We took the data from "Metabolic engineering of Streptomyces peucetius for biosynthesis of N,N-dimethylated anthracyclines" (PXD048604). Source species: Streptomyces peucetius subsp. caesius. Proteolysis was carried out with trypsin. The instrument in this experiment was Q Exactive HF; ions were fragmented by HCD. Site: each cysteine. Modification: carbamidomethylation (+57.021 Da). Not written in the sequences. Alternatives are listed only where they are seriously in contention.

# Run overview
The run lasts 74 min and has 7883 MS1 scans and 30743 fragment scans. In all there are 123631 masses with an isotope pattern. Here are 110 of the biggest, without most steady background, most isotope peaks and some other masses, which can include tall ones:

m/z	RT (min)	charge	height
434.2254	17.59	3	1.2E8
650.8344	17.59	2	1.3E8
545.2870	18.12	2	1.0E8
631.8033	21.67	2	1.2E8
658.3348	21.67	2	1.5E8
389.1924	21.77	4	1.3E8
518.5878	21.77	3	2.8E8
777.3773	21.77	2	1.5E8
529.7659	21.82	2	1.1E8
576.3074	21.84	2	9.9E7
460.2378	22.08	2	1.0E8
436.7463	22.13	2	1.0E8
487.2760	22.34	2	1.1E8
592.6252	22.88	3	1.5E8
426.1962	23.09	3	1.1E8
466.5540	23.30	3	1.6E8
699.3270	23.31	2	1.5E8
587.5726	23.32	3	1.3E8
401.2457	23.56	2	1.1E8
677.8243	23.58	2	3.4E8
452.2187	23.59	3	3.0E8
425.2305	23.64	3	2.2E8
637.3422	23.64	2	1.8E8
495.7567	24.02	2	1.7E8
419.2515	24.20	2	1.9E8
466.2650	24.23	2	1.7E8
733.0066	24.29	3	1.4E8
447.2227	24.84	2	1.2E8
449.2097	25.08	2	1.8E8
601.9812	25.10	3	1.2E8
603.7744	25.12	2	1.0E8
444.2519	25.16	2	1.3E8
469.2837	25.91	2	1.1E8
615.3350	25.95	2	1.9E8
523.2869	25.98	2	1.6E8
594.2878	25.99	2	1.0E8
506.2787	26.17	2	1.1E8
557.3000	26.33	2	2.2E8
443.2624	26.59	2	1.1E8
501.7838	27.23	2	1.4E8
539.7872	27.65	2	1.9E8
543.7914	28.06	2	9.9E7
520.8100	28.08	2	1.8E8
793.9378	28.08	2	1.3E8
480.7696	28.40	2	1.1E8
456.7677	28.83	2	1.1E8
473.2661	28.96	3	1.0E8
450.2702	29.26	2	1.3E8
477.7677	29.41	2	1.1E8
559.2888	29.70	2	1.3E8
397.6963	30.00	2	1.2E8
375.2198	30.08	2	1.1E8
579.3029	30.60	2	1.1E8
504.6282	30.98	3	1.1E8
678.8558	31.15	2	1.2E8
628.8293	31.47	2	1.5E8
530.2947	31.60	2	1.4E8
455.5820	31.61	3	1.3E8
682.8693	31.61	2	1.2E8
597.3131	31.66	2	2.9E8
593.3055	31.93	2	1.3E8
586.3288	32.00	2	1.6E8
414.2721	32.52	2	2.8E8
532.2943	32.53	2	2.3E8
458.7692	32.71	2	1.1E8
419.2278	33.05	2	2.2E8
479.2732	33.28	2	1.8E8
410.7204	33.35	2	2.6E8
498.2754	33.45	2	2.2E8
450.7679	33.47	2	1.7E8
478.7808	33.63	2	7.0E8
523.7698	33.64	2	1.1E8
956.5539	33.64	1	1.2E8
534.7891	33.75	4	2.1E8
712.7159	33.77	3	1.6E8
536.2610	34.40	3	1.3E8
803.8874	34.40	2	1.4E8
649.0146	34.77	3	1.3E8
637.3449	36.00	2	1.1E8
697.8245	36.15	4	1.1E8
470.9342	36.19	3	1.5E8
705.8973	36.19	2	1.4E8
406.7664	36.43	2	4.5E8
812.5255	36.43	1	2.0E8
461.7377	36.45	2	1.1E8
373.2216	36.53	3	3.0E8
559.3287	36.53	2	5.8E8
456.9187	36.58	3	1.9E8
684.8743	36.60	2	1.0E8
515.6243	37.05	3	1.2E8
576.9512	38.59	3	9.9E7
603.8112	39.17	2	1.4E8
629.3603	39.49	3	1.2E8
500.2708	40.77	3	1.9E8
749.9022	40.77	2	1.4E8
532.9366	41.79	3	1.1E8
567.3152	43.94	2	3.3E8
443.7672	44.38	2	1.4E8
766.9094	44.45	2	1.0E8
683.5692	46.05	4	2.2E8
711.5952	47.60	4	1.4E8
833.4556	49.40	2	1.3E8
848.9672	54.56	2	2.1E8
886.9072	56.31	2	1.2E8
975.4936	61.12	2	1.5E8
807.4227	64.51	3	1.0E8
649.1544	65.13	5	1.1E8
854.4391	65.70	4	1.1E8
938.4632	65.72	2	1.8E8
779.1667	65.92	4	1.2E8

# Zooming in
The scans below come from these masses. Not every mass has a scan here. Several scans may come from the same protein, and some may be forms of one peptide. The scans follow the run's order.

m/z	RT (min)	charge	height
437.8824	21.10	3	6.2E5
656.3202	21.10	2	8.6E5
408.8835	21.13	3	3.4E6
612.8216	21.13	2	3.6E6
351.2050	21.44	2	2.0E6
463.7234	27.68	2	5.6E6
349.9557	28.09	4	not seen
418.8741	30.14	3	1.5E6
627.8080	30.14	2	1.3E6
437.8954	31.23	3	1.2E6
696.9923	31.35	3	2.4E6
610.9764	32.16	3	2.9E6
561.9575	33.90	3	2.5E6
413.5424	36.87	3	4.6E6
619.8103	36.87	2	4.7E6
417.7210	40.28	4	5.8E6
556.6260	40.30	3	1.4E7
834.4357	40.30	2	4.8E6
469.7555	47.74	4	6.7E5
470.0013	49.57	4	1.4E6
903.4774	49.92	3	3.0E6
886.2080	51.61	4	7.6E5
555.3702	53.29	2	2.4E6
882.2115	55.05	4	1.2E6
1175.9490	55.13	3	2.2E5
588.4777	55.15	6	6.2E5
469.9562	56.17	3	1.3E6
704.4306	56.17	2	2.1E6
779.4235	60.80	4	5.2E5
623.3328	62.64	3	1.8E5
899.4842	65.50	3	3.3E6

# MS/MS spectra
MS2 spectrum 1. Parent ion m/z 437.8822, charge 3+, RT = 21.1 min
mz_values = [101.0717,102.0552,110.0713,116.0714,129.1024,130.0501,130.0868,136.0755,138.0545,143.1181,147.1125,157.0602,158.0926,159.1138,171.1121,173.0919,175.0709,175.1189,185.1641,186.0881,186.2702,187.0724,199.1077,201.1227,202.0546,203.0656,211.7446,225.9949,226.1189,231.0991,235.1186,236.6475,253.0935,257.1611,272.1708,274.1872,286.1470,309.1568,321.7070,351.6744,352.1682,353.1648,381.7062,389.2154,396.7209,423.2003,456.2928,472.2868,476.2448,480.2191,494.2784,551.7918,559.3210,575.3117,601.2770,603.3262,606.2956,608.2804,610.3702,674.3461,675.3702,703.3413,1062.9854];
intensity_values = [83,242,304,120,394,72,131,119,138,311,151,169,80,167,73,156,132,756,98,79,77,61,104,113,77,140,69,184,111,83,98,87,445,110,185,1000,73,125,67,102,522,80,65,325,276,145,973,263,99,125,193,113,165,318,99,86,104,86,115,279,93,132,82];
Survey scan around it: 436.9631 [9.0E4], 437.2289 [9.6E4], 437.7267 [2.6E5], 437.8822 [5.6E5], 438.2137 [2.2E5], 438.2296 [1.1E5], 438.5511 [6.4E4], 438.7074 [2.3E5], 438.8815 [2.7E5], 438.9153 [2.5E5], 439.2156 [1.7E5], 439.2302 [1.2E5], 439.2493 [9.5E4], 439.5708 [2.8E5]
Interpreted peaks:
y1	175.1189
y2	274.1872
y3	389.2154
y5	575.3117
b2	253.0935
b4	423.2003
b5	480.2191
b6	608.2804
y1-NH3	158.0926
y2-NH3	257.1611
imm(Q)	101.0717
imm(E)	102.0552
imm(H)	110.0713
Top candidate: DHVAGQESVDVR
Chance of being right: 99%

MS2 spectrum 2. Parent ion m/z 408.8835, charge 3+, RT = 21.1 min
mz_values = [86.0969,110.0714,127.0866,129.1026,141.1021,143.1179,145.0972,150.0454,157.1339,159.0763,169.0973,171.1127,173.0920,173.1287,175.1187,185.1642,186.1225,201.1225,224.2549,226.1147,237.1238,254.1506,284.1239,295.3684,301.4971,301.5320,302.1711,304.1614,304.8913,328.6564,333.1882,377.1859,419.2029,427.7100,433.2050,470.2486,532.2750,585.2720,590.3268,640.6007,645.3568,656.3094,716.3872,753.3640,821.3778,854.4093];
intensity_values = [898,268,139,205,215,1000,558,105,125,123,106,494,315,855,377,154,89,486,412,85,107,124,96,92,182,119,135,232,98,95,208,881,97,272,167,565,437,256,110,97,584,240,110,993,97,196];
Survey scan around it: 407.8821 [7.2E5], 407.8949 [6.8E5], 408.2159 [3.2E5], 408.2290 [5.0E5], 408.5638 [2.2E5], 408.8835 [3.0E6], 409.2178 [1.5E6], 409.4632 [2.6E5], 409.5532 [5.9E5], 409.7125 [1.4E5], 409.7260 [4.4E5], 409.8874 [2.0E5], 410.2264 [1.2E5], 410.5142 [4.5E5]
Interpreted peaks:
y1	175.1187
y3	333.1882
y4	470.2486
y5	585.2720
y6	656.3094
y6²⁺	328.6564
y7	753.3640
y7²⁺	377.1859
y8	854.4093
y8²⁺	427.7100
b2	171.1127
a2	143.1179
int(PA-CO)	141.1021
int(AS)	159.0763
int(PA)	169.0973
int(SL-CO)	173.1287
int(SL)	201.1225
int(PAD)	284.1239
int(SLT)	302.1711
imm(L/I)	86.0969
imm(H)	110.0714
Top candidate: VASLTPADHASR
Chance of being right: 99%

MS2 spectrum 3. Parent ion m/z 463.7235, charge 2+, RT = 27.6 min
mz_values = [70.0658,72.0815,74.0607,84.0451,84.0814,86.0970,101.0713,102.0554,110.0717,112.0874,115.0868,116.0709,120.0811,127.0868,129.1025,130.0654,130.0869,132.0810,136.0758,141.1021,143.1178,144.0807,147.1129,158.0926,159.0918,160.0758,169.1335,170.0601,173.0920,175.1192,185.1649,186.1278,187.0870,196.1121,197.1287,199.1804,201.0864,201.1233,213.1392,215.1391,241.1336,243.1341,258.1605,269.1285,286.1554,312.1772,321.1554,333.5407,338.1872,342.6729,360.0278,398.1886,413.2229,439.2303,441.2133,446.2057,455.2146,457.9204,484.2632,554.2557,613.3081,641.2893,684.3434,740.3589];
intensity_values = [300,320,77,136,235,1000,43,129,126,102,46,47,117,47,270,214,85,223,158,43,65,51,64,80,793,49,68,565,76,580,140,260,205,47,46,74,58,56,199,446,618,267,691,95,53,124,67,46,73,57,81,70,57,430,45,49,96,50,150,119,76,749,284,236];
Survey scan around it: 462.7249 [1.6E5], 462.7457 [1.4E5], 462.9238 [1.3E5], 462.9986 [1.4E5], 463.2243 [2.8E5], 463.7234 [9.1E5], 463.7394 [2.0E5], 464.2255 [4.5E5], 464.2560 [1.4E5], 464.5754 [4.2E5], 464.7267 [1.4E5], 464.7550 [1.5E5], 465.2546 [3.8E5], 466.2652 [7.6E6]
Interpreted peaks:
y1	175.1192
y3	439.2303
y4	554.2557
y5	641.2893
y6	740.3589
b2	286.1554
y1-NH3	158.0926
y2-NH3	321.1554
a2	258.1605
imm(V)	72.0815
imm(T)	74.0607
imm(R-NH3)	112.0874
imm(Y)	136.0758
imm(W)	159.0918
Top candidate: WVSDTYR
Chance of being right: 99%

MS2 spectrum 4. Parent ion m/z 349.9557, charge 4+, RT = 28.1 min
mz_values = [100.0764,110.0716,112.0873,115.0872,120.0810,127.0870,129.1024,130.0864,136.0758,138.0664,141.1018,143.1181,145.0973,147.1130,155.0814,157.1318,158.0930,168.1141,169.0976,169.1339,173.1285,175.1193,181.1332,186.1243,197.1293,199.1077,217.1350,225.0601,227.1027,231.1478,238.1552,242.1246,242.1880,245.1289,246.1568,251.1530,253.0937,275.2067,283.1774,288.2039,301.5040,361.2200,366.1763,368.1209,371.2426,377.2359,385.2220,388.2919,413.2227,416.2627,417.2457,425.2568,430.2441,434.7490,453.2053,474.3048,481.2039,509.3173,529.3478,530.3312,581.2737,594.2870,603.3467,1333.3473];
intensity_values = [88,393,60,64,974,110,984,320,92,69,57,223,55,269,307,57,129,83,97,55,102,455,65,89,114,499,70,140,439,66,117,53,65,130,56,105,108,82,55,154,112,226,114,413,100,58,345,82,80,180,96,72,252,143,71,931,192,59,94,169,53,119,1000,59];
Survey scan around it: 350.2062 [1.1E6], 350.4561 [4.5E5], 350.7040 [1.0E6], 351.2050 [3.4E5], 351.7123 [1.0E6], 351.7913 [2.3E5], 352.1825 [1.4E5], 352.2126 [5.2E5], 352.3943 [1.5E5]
Interpreted peaks:
y1	147.1130
y2	275.2067
y3	388.2919
y6²⁺	377.2359
y7²⁺	434.7490
b2	186.1243
b3	283.1774
b4	430.2441
y1-H2O	129.1024
y1-NH3	130.0864
b2-H2O	168.1141
b2-NH3	169.0976
b4-NH3	413.2227
int(DHL)	366.1763
int(DDH)	368.1209
int(DDHL)	481.2039
imm(H)	110.0716
imm(F)	120.0810
Top candidate: KGPFVDDHLIKK
Chance of being right: 99%

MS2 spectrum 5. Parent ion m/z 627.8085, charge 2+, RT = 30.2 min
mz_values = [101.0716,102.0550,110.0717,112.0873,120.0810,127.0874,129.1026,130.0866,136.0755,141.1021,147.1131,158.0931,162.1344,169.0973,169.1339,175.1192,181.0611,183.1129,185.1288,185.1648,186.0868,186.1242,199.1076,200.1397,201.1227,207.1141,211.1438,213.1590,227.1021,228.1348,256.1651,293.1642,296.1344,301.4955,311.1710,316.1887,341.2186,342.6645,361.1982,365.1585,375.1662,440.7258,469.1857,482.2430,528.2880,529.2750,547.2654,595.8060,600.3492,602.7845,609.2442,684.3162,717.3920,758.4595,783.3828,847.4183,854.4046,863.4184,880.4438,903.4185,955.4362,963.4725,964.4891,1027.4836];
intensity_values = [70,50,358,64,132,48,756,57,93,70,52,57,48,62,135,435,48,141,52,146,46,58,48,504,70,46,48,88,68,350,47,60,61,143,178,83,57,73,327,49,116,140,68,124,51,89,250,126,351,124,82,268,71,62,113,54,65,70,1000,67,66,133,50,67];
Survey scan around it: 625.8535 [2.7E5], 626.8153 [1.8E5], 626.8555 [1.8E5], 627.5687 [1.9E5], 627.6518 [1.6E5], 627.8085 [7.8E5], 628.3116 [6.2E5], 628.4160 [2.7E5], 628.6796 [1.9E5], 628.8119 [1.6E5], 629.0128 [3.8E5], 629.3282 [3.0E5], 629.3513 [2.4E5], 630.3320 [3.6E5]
Interpreted peaks:
y1	175.1192
y2	361.1982
y4	547.2654
y5	684.3162
y5²⁺	342.6645
y6	783.3828
y7	880.4438
y7²⁺	440.7258
y8	1027.4836
b2	228.1348
b3	375.1662
y1-NH3	158.0931
y7-NH3	863.4184
b3-CH4SO	311.1710
a2	200.1397
parent-CH4SO²⁺	595.8060
imm(E)	102.0550
imm(H)	110.0717
imm(R-NH3)	112.0873
Top candidate: NLM[+15.9949]PVHGEWR
Chance of being right: 99%

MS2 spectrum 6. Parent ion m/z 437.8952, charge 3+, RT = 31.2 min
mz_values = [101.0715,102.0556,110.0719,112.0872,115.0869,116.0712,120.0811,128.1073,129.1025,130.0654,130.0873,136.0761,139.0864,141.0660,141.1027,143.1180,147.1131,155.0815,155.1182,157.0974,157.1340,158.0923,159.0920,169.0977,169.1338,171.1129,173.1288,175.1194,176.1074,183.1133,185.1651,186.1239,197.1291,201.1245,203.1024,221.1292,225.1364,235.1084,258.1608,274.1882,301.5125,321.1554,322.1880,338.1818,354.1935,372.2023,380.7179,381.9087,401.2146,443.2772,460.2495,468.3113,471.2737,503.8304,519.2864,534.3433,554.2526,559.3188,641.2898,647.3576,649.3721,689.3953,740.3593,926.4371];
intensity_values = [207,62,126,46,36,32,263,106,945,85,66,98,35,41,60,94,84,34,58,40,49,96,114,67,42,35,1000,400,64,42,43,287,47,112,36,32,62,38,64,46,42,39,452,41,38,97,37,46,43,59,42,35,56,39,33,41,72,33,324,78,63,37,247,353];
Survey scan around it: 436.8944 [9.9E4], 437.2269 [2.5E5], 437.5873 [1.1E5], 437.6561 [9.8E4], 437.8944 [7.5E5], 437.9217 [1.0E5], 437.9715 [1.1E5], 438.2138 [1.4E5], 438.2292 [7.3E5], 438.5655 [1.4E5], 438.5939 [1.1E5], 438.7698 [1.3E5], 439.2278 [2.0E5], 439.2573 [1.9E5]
Compared with scan 3, the neutral mass is about 385.23 Da heavier. Shared peaks include that scan's y1, y4, y5 and y6.
Interpreted peaks:
y1	175.1194
y2	338.1818
y4	554.2526
y5	641.2898
y6	740.3593
y7	926.4371
b2	201.1245
y1-NH3	158.0923
y2-NH3	321.1554
b2-H2O	183.1133
a2	173.1288
int(GKW)	372.2023
int(VGKW)	471.2737
imm(R-NH3)	112.0872
imm(Y)	136.0761
imm(W)	159.0920
Top candidate: TVGKWVSDTYR
Chance of being right: 99%

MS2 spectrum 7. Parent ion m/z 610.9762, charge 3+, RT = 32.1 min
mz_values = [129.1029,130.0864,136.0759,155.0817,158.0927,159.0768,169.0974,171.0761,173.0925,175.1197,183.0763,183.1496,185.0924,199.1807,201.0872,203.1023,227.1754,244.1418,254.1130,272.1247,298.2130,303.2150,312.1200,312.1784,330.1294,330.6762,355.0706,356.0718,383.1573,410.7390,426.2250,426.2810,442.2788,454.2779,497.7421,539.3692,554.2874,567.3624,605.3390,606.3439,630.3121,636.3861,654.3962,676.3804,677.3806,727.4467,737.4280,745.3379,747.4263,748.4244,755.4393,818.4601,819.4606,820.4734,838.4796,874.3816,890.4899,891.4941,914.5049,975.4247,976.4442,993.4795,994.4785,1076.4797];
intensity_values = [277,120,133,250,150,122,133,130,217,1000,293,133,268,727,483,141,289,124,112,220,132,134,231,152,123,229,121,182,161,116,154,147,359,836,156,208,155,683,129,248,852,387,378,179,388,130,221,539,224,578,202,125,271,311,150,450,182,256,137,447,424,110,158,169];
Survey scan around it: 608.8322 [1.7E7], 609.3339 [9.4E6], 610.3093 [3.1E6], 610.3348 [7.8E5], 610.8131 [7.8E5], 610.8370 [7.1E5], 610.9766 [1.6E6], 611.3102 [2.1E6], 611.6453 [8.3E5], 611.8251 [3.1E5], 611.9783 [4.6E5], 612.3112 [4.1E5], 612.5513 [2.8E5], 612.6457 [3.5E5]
Interpreted peaks:
y1	175.1197
y2	312.1784
y3	426.2250
y5	630.3121
y6	745.3379
y7	874.3816
y8	975.4247
y9	1076.4797
b2	244.1418
b4	454.2779
b5	567.3624
b6	654.3962
b7	755.4393
y1-NH3	158.0927
b6-H2O	636.3861
b7-H2O	737.4280
b8-H2O	838.4796
a4	426.2810
a5	539.3692
a7	727.4467
Top candidate: RSPLLSTTTEDGFNHR
Chance of being right: 99%
Probably co-isolated: EAEAAAAYPLGR [z=2] - b2 201.0872, b3 330.1294, y4 442.2788, y5 605.3390, y6 676.3804

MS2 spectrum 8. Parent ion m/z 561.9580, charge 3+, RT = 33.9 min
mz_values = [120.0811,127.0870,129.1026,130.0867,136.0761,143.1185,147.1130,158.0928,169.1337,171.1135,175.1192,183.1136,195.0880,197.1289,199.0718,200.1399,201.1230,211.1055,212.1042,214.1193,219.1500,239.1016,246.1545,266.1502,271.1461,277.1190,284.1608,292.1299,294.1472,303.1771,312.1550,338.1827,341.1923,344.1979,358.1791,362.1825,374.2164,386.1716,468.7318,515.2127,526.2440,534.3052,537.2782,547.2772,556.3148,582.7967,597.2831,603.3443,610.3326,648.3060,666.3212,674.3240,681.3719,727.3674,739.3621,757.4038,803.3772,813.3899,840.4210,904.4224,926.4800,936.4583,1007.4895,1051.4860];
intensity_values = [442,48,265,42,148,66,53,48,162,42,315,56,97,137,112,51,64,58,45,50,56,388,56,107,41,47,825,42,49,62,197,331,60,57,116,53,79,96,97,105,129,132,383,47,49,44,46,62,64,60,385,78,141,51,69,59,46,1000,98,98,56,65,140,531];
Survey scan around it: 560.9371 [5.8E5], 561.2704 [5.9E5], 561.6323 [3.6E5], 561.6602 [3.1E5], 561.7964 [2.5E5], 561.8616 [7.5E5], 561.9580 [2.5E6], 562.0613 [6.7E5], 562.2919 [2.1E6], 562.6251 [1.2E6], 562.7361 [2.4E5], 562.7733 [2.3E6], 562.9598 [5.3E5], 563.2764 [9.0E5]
Interpreted peaks:
y1	147.1130
y3	341.1923
y6	674.3240
y7	803.3772
y8	904.4224
b3	338.1827
b5	534.3052
b6	681.3719
y1-H2O	129.1026
y1-NH3	130.0867
y6-CH4SO	610.3326
y8-CH4SO	840.4210
imm(F)	120.0811
Top candidate: THVPVFVTESM[+15.9949]VGHK
Chance of being right: 95%

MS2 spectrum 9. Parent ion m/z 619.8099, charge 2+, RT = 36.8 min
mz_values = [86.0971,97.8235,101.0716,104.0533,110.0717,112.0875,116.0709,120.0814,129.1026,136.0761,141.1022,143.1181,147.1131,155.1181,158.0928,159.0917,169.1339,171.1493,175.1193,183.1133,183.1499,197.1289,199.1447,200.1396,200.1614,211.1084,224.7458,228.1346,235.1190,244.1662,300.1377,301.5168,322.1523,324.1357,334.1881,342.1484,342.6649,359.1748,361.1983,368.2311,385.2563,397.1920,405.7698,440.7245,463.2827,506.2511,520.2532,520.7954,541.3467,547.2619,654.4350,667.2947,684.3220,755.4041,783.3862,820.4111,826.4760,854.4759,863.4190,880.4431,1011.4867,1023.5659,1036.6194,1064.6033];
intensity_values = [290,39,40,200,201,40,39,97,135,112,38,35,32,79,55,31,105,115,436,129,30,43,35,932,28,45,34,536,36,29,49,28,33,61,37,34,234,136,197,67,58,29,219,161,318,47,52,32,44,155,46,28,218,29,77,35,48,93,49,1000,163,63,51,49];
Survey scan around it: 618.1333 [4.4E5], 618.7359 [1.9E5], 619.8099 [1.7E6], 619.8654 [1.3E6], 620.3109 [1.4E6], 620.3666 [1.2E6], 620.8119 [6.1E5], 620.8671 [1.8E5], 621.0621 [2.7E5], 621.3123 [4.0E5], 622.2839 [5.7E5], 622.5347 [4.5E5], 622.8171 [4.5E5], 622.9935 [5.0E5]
Relative to scan 5, the neutral mass is about 16.00 Da lighter. The peaks in common include that scan's y1, y2, y4, y5, y5²⁺, y6, y7 and y7²⁺. Shifted by that mass: that scan's b3 to 359.1748, y8 to 1011.4867.
Interpreted peaks:
y1	175.1193
y2	361.1983
y4	547.2619
y5	684.3220
y5²⁺	342.6649
y6	783.3862
y7	880.4431
y7²⁺	440.7245
y8	1011.4867
b2	228.1346
b3	359.1748
y1-NH3	158.0928
y5-NH3	667.2947
y7-NH3	863.4190
b2-NH3	211.1084
b3-NH3	342.1484
a2	200.1396
int(PV-CO)	169.1339
int(PV)	197.1289
int(PVH)	334.1881
int(PVHGE)	520.2532
imm(L/I)	86.0971
imm(M)	104.0533
imm(H)	110.0717
imm(R-NH3)	112.0875
imm(W)	159.0917
Top candidate: NLMPVHGEWR
Chance of being right: 99%

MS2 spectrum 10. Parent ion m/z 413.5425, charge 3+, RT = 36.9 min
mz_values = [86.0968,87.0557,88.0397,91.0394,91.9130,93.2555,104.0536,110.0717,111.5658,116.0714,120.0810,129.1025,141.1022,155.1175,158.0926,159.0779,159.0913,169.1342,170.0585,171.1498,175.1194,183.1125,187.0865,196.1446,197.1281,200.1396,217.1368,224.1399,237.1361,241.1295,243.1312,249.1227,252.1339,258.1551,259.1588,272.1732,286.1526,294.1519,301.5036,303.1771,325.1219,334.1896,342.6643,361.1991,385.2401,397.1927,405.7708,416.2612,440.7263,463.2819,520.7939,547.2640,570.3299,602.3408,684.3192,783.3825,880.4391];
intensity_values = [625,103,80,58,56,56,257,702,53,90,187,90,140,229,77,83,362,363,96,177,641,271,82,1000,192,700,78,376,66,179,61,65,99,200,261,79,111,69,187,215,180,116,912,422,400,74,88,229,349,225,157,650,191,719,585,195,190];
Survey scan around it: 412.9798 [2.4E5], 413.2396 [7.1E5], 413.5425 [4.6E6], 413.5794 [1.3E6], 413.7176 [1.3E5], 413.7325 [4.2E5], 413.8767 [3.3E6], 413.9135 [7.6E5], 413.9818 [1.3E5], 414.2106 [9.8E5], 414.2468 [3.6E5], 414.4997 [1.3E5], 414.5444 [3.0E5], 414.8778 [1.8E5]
The same neutral mass as scan 9, at another charge and at about the same time. The peaks in common include scan 9's y1, y2, y4, y5, y5²⁺, y6, y7 and y7²⁺.
Interpreted peaks:
y1	175.1194
y2	361.1991
y4	547.2640
y5	684.3192
y5²⁺	342.6643
y6	783.3825
y7	880.4391
y7²⁺	440.7263
y7³⁺	294.1519
y1-NH3	158.0926
a1	87.0557
a2	200.1396
int(PV-CO)	169.1342
int(PV)	197.1281
int(VH)	237.1361
int(PVH)	334.1896
imm(L/I)	86.0968
imm(M)	104.0536
imm(H)	110.0717
imm(W)	159.0913
Top candidate: NLMPVHGEWR
Chance of being right: 99%

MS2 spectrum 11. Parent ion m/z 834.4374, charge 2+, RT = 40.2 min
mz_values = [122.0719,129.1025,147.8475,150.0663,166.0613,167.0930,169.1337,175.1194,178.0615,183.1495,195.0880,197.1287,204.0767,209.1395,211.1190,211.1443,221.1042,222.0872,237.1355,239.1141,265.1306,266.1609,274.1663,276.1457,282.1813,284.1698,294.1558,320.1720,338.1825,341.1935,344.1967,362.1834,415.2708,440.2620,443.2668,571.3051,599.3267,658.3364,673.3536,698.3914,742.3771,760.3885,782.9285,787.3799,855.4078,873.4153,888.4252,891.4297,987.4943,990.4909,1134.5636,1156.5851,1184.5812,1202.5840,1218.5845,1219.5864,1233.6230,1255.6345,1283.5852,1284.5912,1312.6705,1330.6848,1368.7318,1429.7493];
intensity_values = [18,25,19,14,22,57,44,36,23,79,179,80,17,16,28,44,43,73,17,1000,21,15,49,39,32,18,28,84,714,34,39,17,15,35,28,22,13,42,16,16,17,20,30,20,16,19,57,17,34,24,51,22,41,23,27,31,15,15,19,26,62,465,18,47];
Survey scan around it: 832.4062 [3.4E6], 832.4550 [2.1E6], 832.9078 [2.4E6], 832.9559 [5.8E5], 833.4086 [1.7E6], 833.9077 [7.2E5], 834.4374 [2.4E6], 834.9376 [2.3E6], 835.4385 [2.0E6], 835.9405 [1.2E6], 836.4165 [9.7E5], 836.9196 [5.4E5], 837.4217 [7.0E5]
Against scan 8, the neutral mass is about 15.99 Da lighter. Recurring here: scan 8's b3 and y3. Shifted by that mass: scan 8's y6 to 658.3364, y7 to 787.3799, y8 to 888.4252.
Interpreted peaks:
y2	284.1698
y3	341.1935
y4	440.2620
y5	571.3051
y6	658.3364
y7	787.3799
y8	888.4252
y9	987.4943
y10	1134.5636
y11	1233.6230
y12	1330.6848
y13	1429.7493
b2	239.1141
b3	338.1825
y1-H2O	129.1025
y2-H2O	266.1609
y12-H2O	1312.6705
b2-H2O	221.1042
b3-H2O	320.1720
a2	211.1190
int(GH-CO)	167.0930
int(VP-CO)	169.1337
int(GH)	195.0880
int(VP)	197.1287
int(HV-CO)	209.1395
int(HV)	237.1355
int(VGH)	294.1558
int(PVF)	344.1967
int(VPVF)	443.2668
int(PVFVTE)	673.3536
Top candidate: THVPVFVTESMVGHK
Chance of being right: 99%

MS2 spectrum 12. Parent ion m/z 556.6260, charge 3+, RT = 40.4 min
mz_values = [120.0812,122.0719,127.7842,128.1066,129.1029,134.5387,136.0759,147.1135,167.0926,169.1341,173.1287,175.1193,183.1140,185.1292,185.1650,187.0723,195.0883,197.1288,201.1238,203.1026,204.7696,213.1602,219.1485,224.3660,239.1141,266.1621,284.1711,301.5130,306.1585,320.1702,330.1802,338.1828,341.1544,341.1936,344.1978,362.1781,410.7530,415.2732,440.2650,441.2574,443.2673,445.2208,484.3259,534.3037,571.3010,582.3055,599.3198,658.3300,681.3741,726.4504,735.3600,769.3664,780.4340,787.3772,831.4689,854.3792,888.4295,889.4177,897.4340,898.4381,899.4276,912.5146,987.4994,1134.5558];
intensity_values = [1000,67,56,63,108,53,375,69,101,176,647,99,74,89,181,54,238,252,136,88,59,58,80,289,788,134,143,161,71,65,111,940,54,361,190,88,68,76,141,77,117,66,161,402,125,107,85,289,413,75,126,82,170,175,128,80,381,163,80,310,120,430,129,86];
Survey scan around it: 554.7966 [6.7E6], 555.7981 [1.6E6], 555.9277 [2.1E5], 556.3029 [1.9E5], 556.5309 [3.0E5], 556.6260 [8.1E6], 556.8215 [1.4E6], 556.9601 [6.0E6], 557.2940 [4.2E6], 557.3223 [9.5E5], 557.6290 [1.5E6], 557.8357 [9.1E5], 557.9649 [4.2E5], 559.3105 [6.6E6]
The same neutral mass as scan 11, in a different charge state and at about the same time. Recurring here: that scan's y3, y4, y5, y6, y7, y8, y9 and y10.
Interpreted peaks:
y1	147.1135
y2	284.1711
y3	341.1936
y4	440.2650
y5	571.3010
y6	658.3300
y7	787.3772
y8	888.4295
y9	987.4994
y10	1134.5558
b2	239.1141
b3	338.1828
b5	534.3037
b6	681.3741
b7	780.4340
y1-H2O	129.1029
y2-H2O	266.1621
y7-H2O	769.3664
b3-H2O	320.1702
int(GH-CO)	167.0926
int(VP-CO)	169.1341
int(VT-CO)	173.1287
int(VT-H2O)	183.1140
int(GH)	195.0883
int(VP)	197.1288
int(VT)	201.1238
int(PVF)	344.1978
int(VPVF)	443.2673
imm(F)	120.0812
Top candidate: THVPVFVTESMVGHK
Chance of being right: 99%

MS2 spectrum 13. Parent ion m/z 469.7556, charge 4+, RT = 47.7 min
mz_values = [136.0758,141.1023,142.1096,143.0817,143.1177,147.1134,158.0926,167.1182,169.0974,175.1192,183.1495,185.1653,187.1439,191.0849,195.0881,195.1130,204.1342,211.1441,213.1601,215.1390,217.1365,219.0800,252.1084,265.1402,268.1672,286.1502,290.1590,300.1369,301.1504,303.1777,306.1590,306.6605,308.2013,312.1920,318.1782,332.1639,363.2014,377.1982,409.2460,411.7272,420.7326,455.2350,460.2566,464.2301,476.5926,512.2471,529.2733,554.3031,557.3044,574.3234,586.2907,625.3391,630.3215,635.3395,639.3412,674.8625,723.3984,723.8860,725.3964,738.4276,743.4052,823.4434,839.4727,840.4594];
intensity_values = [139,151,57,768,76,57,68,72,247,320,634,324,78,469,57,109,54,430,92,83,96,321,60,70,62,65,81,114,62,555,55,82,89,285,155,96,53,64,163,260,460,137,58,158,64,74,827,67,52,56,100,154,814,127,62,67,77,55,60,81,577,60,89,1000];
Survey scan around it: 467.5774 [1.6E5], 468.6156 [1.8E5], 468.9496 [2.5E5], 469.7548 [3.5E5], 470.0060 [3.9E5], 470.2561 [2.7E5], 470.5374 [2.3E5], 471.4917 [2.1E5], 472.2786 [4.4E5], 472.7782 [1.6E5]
Interpreted peaks:
y1	147.1134
y2	204.1342
y3	318.1782
y4	455.2350
y5	554.3031
y6	625.3391
y7	738.4276
y8	839.4727
y12²⁺	639.3412
y13²⁺	674.8625
y14²⁺	723.3984
b2	219.0800
b3	332.1639
y3-NH3	301.1504
y8-NH3²⁺	411.7272
a2	191.0849
Top candidate: SMIVPAMLGHTIAVHNGK
Chance of being right: 99%

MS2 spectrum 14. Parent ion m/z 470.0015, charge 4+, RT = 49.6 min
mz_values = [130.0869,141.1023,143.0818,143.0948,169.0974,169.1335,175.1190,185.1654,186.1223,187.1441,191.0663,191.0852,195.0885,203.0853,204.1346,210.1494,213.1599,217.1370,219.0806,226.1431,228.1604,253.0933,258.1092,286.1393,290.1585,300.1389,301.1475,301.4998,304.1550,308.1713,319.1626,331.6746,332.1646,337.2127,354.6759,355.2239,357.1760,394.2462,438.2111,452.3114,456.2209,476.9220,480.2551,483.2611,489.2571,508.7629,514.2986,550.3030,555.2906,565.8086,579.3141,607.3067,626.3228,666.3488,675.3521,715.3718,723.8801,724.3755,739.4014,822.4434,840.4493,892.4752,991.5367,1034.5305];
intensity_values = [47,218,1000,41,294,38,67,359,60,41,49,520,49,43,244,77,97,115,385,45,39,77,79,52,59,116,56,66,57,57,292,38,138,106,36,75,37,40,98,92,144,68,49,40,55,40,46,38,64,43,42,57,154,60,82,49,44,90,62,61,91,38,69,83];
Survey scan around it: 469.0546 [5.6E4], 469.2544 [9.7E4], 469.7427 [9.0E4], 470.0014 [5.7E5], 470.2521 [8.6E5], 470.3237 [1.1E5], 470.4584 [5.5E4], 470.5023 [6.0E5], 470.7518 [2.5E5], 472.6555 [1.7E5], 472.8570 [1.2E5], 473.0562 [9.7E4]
Relative to scan 13, this peptide measures about 0.98 Da heavier. Recurring here: that scan's b2, b3 and y2. Shifted by that mass: that scan's y3 to 319.1626, y4 to 456.2209, y5 to 555.2906, y6 to 626.3228, y7 to 739.4014.
Interpreted peaks:
y2	204.1346
y3	319.1626
y4	456.2209
y5	555.2906
y6	626.3228
y7	739.4014
y8	840.4493
y9²⁺	489.2571
y10	1034.5305
y13²⁺	675.3521
y14²⁺	723.8801
b2	219.0806
b3	332.1646
y1-NH3	130.0869
y2-H2O	186.1223
y4-H2O	438.2111
y8-H2O	822.4434
y9-H2O²⁺	480.2551
y10-H2O²⁺	508.7629
y11-NH3²⁺	565.8086
y13-H2O²⁺	666.3488
y14-NH3²⁺	715.3718
a2	191.0852
int(PAM)	300.1389
int(LGH)	308.1713
int(PAMLGH)	607.3067
Top candidate: SMIVPAMLGHTIAVHN[+0.9840]GK
Chance of being right: 99%

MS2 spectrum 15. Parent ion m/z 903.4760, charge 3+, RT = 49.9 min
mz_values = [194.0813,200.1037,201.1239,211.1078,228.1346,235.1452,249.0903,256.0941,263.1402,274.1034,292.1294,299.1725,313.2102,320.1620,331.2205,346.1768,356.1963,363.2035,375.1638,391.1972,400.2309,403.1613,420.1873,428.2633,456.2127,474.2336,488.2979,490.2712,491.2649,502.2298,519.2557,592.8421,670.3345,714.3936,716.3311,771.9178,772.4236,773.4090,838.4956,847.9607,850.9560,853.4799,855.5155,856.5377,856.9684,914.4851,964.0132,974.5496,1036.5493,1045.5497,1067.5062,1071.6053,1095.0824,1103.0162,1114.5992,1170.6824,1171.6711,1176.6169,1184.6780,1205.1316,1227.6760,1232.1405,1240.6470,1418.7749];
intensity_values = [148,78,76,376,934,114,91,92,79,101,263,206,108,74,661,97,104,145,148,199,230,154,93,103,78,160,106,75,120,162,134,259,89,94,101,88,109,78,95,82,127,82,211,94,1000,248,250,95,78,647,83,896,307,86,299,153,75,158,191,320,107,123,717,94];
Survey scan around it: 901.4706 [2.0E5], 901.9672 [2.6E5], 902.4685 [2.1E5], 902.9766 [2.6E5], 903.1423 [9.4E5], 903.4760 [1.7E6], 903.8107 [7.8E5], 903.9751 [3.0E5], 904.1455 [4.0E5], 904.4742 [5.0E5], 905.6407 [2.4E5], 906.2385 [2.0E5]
Interpreted peaks:
y2	331.2205
y7	855.5155
y7²⁺	428.2633
y10	1184.6780
y10²⁺	592.8421
y14²⁺	771.9178
y16²⁺	856.9684
y17²⁺	914.4851
y18²⁺	964.0132
y19²⁺	1045.5497
y20²⁺	1095.0824
y21²⁺	1176.6169
y22²⁺	1205.1316
y23²⁺	1240.6470
b2	228.1346
b3	299.1725
b4	356.1963
b5	519.2557
y2-H2O	313.2102
y7-NH3	838.4956
y16-H2O²⁺	847.9607
y19-H2O²⁺	1036.5493
y23-NH3²⁺	1232.1405
b2-NH3	211.1078
b5-NH3	502.2298
a5	491.2649
int(QA)	200.1037
int(LS)	201.1239
int(YV-CO)	235.1452
int(YV)	263.1402
int(AGY)	292.1294
int(GYV)	320.1620
int(AGYV)	391.1972
int(KDR)	400.2309
int(QAGY)	420.1873
y14²⁺ M+1	772.4236
Top candidate: VQAGYVYVDGLSVGDVTEPALKDRR isolated at M+1
Chance of being right: 99%

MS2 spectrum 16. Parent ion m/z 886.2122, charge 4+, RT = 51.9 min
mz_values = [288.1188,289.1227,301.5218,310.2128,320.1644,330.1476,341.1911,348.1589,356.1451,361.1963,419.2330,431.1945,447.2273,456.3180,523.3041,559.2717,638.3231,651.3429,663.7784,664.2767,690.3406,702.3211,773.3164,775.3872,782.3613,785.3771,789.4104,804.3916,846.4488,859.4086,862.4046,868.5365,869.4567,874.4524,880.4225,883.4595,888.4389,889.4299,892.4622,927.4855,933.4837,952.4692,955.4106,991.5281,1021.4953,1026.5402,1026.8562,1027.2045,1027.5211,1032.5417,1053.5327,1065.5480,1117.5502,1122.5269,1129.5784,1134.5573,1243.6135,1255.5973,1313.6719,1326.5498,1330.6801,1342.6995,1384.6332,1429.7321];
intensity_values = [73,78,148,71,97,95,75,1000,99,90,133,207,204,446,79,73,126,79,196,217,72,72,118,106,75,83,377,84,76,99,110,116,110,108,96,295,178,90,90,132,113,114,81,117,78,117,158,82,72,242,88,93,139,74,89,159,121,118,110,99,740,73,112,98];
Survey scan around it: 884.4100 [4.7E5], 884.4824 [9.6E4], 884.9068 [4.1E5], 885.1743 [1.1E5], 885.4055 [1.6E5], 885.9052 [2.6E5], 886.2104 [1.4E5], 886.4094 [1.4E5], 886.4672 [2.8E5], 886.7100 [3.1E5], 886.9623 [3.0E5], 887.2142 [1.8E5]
Against scan 11, the neutral mass is about 1873.96 Da heavier. Shared peaks include scan 11's y3, y8, y10, y12 and y13.
Interpreted peaks:
y3	341.1911
y8	888.4389
y10	1134.5573
y12	1330.6801
y13	1429.7321
y24²⁺	1313.6719
y29³⁺	1032.5417
y30³⁺	1065.5480
b3	348.1589
b4	447.2273
b10	1053.5327
y10-NH3	1117.5502
y10-NH3²⁺	559.2717
y14-NH3²⁺	775.3872
y21-NH3²⁺	1129.5784
b3-H2O	330.1476
a3	320.1644
a4	419.2330
int(IVP)	310.2128
Top candidate: SM[+15.9949]IVPAMLGHTIAVHN[+0.9840]GKTHVPVFVTESMVGHK
Chance of being right: 55%
Lower-ranked matches: anything else (confidence 45%)

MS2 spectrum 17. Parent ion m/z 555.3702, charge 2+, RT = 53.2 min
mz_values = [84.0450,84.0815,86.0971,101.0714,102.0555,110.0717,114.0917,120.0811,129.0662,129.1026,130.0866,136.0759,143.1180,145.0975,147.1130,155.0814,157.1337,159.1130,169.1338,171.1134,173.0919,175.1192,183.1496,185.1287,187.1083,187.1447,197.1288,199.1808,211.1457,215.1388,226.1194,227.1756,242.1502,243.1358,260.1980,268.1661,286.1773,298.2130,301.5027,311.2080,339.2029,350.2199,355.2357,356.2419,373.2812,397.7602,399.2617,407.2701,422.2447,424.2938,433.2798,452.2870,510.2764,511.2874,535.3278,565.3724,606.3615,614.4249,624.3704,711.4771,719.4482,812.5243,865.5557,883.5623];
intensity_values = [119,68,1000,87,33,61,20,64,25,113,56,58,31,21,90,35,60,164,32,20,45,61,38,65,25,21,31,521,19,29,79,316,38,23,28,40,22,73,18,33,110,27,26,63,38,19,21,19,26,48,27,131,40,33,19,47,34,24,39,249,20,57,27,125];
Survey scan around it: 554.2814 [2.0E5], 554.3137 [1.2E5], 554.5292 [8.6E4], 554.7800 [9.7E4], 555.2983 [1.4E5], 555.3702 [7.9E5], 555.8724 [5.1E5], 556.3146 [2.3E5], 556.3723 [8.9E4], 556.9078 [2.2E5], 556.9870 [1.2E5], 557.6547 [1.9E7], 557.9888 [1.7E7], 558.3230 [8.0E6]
Interpreted peaks:
y1	147.1130
y2	260.1980
y3	373.2812
y6	614.4249
y7	711.4771
y7²⁺	356.2419
y8	812.5243
y9	883.5623
b2	227.1756
b3	298.2130
b4	399.2617
b7	624.3704
y1-H2O	129.1026
y1-NH3	130.0866
y8-H2O²⁺	397.7602
y9-H2O	865.5557
y9-H2O²⁺	433.2798
b6-H2O	535.3278
b7-H2O	606.3615
b8-H2O	719.4482
a2	199.1808
int(GA-CO)	101.0714
int(GA)	129.0662
int(AT-CO)	145.0975
int(PG)	155.0814
int(LA-CO)	157.1337
int(AT)	173.0919
int(LA)	185.1287
int(PGA)	226.1194
int(GAL)	242.1502
int(LAT-H2O)	268.1661
int(LAT)	286.1773
int(PGAL)	339.2029
int(GALL)	355.2357
int(PGALL)	452.2870
int(PGALLI)	565.3724
imm(K-NH3)	84.0815
imm(L/I)	86.0971
Top candidate: ILATPGALLIK
Chance of being right: 99%

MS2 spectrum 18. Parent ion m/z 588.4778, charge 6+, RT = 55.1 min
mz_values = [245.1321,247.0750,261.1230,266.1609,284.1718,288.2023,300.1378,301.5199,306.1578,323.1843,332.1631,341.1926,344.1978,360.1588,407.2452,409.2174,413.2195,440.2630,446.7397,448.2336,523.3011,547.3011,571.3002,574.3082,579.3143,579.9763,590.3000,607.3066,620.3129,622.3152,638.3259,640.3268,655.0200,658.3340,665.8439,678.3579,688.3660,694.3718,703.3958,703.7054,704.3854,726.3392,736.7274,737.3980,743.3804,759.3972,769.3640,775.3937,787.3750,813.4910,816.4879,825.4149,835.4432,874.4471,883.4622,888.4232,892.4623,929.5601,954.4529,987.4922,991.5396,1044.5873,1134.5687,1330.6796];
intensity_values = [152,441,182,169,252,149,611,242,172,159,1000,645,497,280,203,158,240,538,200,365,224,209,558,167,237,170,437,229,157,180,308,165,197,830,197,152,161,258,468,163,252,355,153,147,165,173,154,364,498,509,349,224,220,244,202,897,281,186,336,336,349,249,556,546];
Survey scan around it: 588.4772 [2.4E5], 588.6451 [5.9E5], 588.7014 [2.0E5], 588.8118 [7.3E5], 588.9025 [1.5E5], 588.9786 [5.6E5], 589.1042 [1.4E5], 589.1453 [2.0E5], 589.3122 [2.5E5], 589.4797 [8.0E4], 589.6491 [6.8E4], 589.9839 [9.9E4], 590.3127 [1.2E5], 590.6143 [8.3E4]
Against scan 11, this peptide measures about 1857.96 Da heavier. Shared peaks include that scan's y4, y5, y6, y7, y8, y9, y10 and y12.
Interpreted peaks:
y2	284.1718
y3	341.1926
y4	440.2630
y5	571.3002
y6	658.3340
y7	787.3750
y8	888.4232
y9	987.4922
y10	1134.5687
y12	1330.6796
y12²⁺	665.8439
b3	332.1631
y2-H2O	266.1609
y3-H2O	323.1843
y6-H2O	640.3268
y7-H2O	769.3640
y14-NH3²⁺	775.3937
b4-H2O	413.2195
int(MI)	245.1321
int(PAM)	300.1378
int(MIV)	344.1978
int(LGHT)	409.2174
Top candidate: SMIVPAMLGHTIAVHN[+0.9840]GKTHVPVFVTESMVGHK
Chance of being right: 85%
Lower-ranked matches: anything else (confidence 15%)

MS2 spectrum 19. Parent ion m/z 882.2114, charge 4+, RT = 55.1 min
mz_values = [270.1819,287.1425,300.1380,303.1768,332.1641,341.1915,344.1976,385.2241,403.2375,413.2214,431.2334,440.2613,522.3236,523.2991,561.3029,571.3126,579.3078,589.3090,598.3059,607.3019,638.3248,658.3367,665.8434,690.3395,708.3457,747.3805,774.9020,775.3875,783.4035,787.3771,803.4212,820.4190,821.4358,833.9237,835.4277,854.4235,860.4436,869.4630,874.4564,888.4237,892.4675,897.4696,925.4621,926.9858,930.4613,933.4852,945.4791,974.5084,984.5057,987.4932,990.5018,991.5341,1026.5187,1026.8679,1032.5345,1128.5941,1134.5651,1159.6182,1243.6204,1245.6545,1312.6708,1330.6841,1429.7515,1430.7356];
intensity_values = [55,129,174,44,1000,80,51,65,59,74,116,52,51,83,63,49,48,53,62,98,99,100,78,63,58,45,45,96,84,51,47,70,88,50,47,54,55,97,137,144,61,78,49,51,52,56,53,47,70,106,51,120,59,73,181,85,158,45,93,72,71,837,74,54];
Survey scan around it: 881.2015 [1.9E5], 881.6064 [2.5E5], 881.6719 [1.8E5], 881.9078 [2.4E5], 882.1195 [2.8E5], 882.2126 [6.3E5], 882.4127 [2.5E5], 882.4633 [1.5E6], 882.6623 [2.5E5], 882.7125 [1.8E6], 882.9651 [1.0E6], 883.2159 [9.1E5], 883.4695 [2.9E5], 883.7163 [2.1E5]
The same neutral mass as scan 18, in a different charge state and at about the same time. Shared peaks include that scan's y4, y6, y7, y8, y9, y10, y12 and y12²⁺.
Interpreted peaks:
y3	341.1915
y4	440.2613
y6	658.3367
y7	787.3771
y8	888.4237
y9	987.4932
y10	1134.5651
y12	1330.6841
y12²⁺	665.8434
y13	1429.7515
y17²⁺	926.9858
y18²⁺	984.5057
y29³⁺	1032.5345
b3	332.1641
b4	431.2334
y12-H2O	1312.6708
y14-H2O²⁺	774.9020
b4-H2O	413.2214
a4	403.2375
int(PAM)	300.1380
int(MIV)	344.1976
int(PAMLGH)	607.3019
Top candidate: SMIVPAMLGHTIAVHN[+0.9840]GKTHVPVFVTESMVGHK
Chance of being right: 85%
Lower-ranked matches: anything else (confidence 15%)

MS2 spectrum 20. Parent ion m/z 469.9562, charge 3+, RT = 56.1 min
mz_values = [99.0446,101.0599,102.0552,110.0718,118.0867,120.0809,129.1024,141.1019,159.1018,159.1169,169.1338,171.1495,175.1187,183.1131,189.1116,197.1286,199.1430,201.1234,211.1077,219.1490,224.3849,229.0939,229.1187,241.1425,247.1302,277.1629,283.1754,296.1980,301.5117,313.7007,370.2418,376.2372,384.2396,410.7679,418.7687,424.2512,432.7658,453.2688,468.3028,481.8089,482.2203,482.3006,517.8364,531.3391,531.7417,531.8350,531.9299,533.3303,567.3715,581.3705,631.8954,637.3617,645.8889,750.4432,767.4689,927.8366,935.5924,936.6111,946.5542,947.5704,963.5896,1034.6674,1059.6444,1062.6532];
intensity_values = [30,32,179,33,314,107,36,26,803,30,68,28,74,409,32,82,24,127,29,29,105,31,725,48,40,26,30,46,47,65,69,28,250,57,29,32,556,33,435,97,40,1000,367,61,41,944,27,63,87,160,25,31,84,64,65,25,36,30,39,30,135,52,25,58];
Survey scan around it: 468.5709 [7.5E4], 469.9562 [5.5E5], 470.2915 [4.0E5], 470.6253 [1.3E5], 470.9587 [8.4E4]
Interpreted peaks:
y1	118.0867
y2	247.1302
b6	767.4689
b6²⁺	384.2396
b7²⁺	432.7658
b8	963.5896
b8²⁺	482.3006
b9	1062.6532
b9²⁺	531.8350
b10²⁺	581.3705
b11²⁺	645.8889
y2-H2O	229.1187
b5-NH3	637.3617
b6-NH3	750.4432
b7-NH3²⁺	424.2512
b8-NH3	946.5542
a8	935.5924
a9	1034.6674
int(PV-CO)	169.1338
int(VV-CO)	171.1495
int(PV)	197.1286
int(VV)	199.1430
int(PVV)	296.1980
imm(E)	102.0552
Top candidate: RRPMILPVVVEV
Chance of being right: 99%

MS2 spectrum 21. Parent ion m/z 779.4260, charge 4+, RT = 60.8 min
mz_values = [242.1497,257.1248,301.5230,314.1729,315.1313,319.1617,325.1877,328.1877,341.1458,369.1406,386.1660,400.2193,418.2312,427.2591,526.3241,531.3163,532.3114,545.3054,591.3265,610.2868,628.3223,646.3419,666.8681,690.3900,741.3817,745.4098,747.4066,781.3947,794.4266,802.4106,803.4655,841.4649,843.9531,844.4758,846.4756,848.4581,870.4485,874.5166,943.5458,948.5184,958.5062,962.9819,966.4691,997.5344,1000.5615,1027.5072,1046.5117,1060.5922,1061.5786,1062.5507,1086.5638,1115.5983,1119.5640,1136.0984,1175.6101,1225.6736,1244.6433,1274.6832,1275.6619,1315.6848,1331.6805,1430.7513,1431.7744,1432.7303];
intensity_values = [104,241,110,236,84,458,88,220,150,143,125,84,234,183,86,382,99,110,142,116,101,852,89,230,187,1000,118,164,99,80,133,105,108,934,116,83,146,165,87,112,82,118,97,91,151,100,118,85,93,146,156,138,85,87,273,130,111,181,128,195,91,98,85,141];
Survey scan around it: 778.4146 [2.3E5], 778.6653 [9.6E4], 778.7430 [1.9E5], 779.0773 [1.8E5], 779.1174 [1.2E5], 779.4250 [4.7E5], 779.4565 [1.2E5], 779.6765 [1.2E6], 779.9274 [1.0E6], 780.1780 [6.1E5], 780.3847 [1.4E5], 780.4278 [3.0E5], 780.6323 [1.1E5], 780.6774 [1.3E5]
Interpreted peaks:
y3	319.1617
y4	418.2312
y5	531.3163
y6	646.3419
y7	745.4098
y8	844.4758
y9	943.5458
y10	1000.5615
y11	1115.5983
y12	1244.6433
y13	1315.6848
b3	257.1248
b4	386.1660
b11	997.5344
b16²⁺	794.4266
b17²⁺	843.9531
b22²⁺	1086.5638
b23²⁺	1136.0984
y4-H2O	400.2193
y6-H2O	628.3223
b4-NH3	369.1406
b7-NH3	610.2868
int(LGA)	242.1497
int(AEL)	314.1729
int(NAE)	315.1313
int(VDL)	328.1877
int(VVDL)	427.2591
int(PKDHI)	591.3265
int(PKDHIV)	690.3900
Top candidate: ANAELGALTGVPKDHIVIAEDGVVVDLVDGK
Chance of being right: 99%

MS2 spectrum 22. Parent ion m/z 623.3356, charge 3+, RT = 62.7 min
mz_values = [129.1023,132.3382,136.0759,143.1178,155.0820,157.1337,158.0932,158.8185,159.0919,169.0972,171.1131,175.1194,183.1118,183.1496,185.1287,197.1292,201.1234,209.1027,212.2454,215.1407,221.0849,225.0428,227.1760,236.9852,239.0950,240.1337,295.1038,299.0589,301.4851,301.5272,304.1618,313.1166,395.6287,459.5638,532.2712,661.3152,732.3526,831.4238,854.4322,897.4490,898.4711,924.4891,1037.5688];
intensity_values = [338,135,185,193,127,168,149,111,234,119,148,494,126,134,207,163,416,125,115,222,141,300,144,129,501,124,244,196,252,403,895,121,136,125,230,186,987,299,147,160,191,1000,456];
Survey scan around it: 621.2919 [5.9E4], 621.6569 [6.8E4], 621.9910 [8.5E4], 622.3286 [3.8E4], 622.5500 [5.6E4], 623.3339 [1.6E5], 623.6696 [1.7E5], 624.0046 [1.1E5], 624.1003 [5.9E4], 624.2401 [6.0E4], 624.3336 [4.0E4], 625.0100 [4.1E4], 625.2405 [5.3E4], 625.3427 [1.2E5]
Interpreted peaks:
y1	175.1194
y2	304.1618
y4	532.2712
y5	661.3152
y6	732.3526
y7	831.4238
b9	924.4891
b10	1037.5688
y1-NH3	158.0932
int(VA-CO)	143.1178
int(LA-CO)	157.1337
int(VA)	171.1131
int(LA)	185.1287
int(TL-H2O)	197.1292
int(TL)	215.1407
Top candidate: ARPQATLADLVAELDER
Chance of being right: 90%

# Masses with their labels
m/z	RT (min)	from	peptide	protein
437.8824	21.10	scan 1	DHVAGQESVDVR	-
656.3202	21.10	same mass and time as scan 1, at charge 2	DHVAGQESVDVR	-
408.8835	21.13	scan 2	VASLTPADHASR	-
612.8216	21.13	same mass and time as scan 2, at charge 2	VASLTPADHASR	-
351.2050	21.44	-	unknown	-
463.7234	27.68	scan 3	WVSDTYR	rnj
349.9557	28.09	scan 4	KGPFVDDHLIKK	rpsS
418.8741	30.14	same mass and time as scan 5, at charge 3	NLM[+15.9949]PVHGEWR	rnj
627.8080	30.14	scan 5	NLM[+15.9949]PVHGEWR	rnj
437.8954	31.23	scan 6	TVGKWVSDTYR	rnj
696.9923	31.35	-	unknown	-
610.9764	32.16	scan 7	RSPLLSTTTEDGFNHR	-
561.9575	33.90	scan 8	THVPVFVTESM[+15.9949]VGHK	rpsS
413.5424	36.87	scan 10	NLMPVHGEWR	rnj
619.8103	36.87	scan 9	NLMPVHGEWR	rnj
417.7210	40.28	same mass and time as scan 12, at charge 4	THVPVFVTESMVGHK	rpsS
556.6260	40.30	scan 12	THVPVFVTESMVGHK	rpsS
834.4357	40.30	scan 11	THVPVFVTESMVGHK	rpsS
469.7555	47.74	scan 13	SMIVPAMLGHTIAVHNGK	rpsS
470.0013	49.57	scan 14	SMIVPAMLGHTIAVHN[+0.9840]GK	rpsS
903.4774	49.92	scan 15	VQAGYVYVDGLSVGDVTEPALKDRR isolated at M+1	rnj
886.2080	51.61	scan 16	SM[+15.9949]IVPAMLGHTIAVHN[+0.9840]GKTHVPVFVTESMVGHK (uncertain)	rpsS, if the peptide is right
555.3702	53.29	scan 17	ILATPGALLIK	-
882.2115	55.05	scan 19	SMIVPAMLGHTIAVHN[+0.9840]GKTHVPVFVTESMVGHK	rpsS
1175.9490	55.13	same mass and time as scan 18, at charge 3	SMIVPAMLGHTIAVHN[+0.9840]GKTHVPVFVTESMVGHK	rpsS
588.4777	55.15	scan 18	SMIVPAMLGHTIAVHN[+0.9840]GKTHVPVFVTESMVGHK	rpsS
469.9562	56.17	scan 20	RRPMILPVVVEV	rnj
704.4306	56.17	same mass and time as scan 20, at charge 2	RRPMILPVVVEV	rnj
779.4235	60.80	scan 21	ANAELGALTGVPKDHIVIAEDGVVVDLVDGK	rnj
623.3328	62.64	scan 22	ARPQATLADLVAELDER	-
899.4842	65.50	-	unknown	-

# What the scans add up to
- Scans 3, 5, 6, 9, 10, 15, 20 and 21: 6 peptides of Ribonuclease J (rnj, A0ABY6IG02). These scans cover residues 394-403, 407-437, 444-468 and 539-561 of its 561 residues.
- Scans 4, 8, 11, 12, 13, 14, 18 and 19: 4 peptides of Small ribosomal subunit protein uS19 (rpsS, A0ABY6IAB1). These scans cover residues 7-18 and 38-70 of its 93 residues. Scan 16 may belong here too.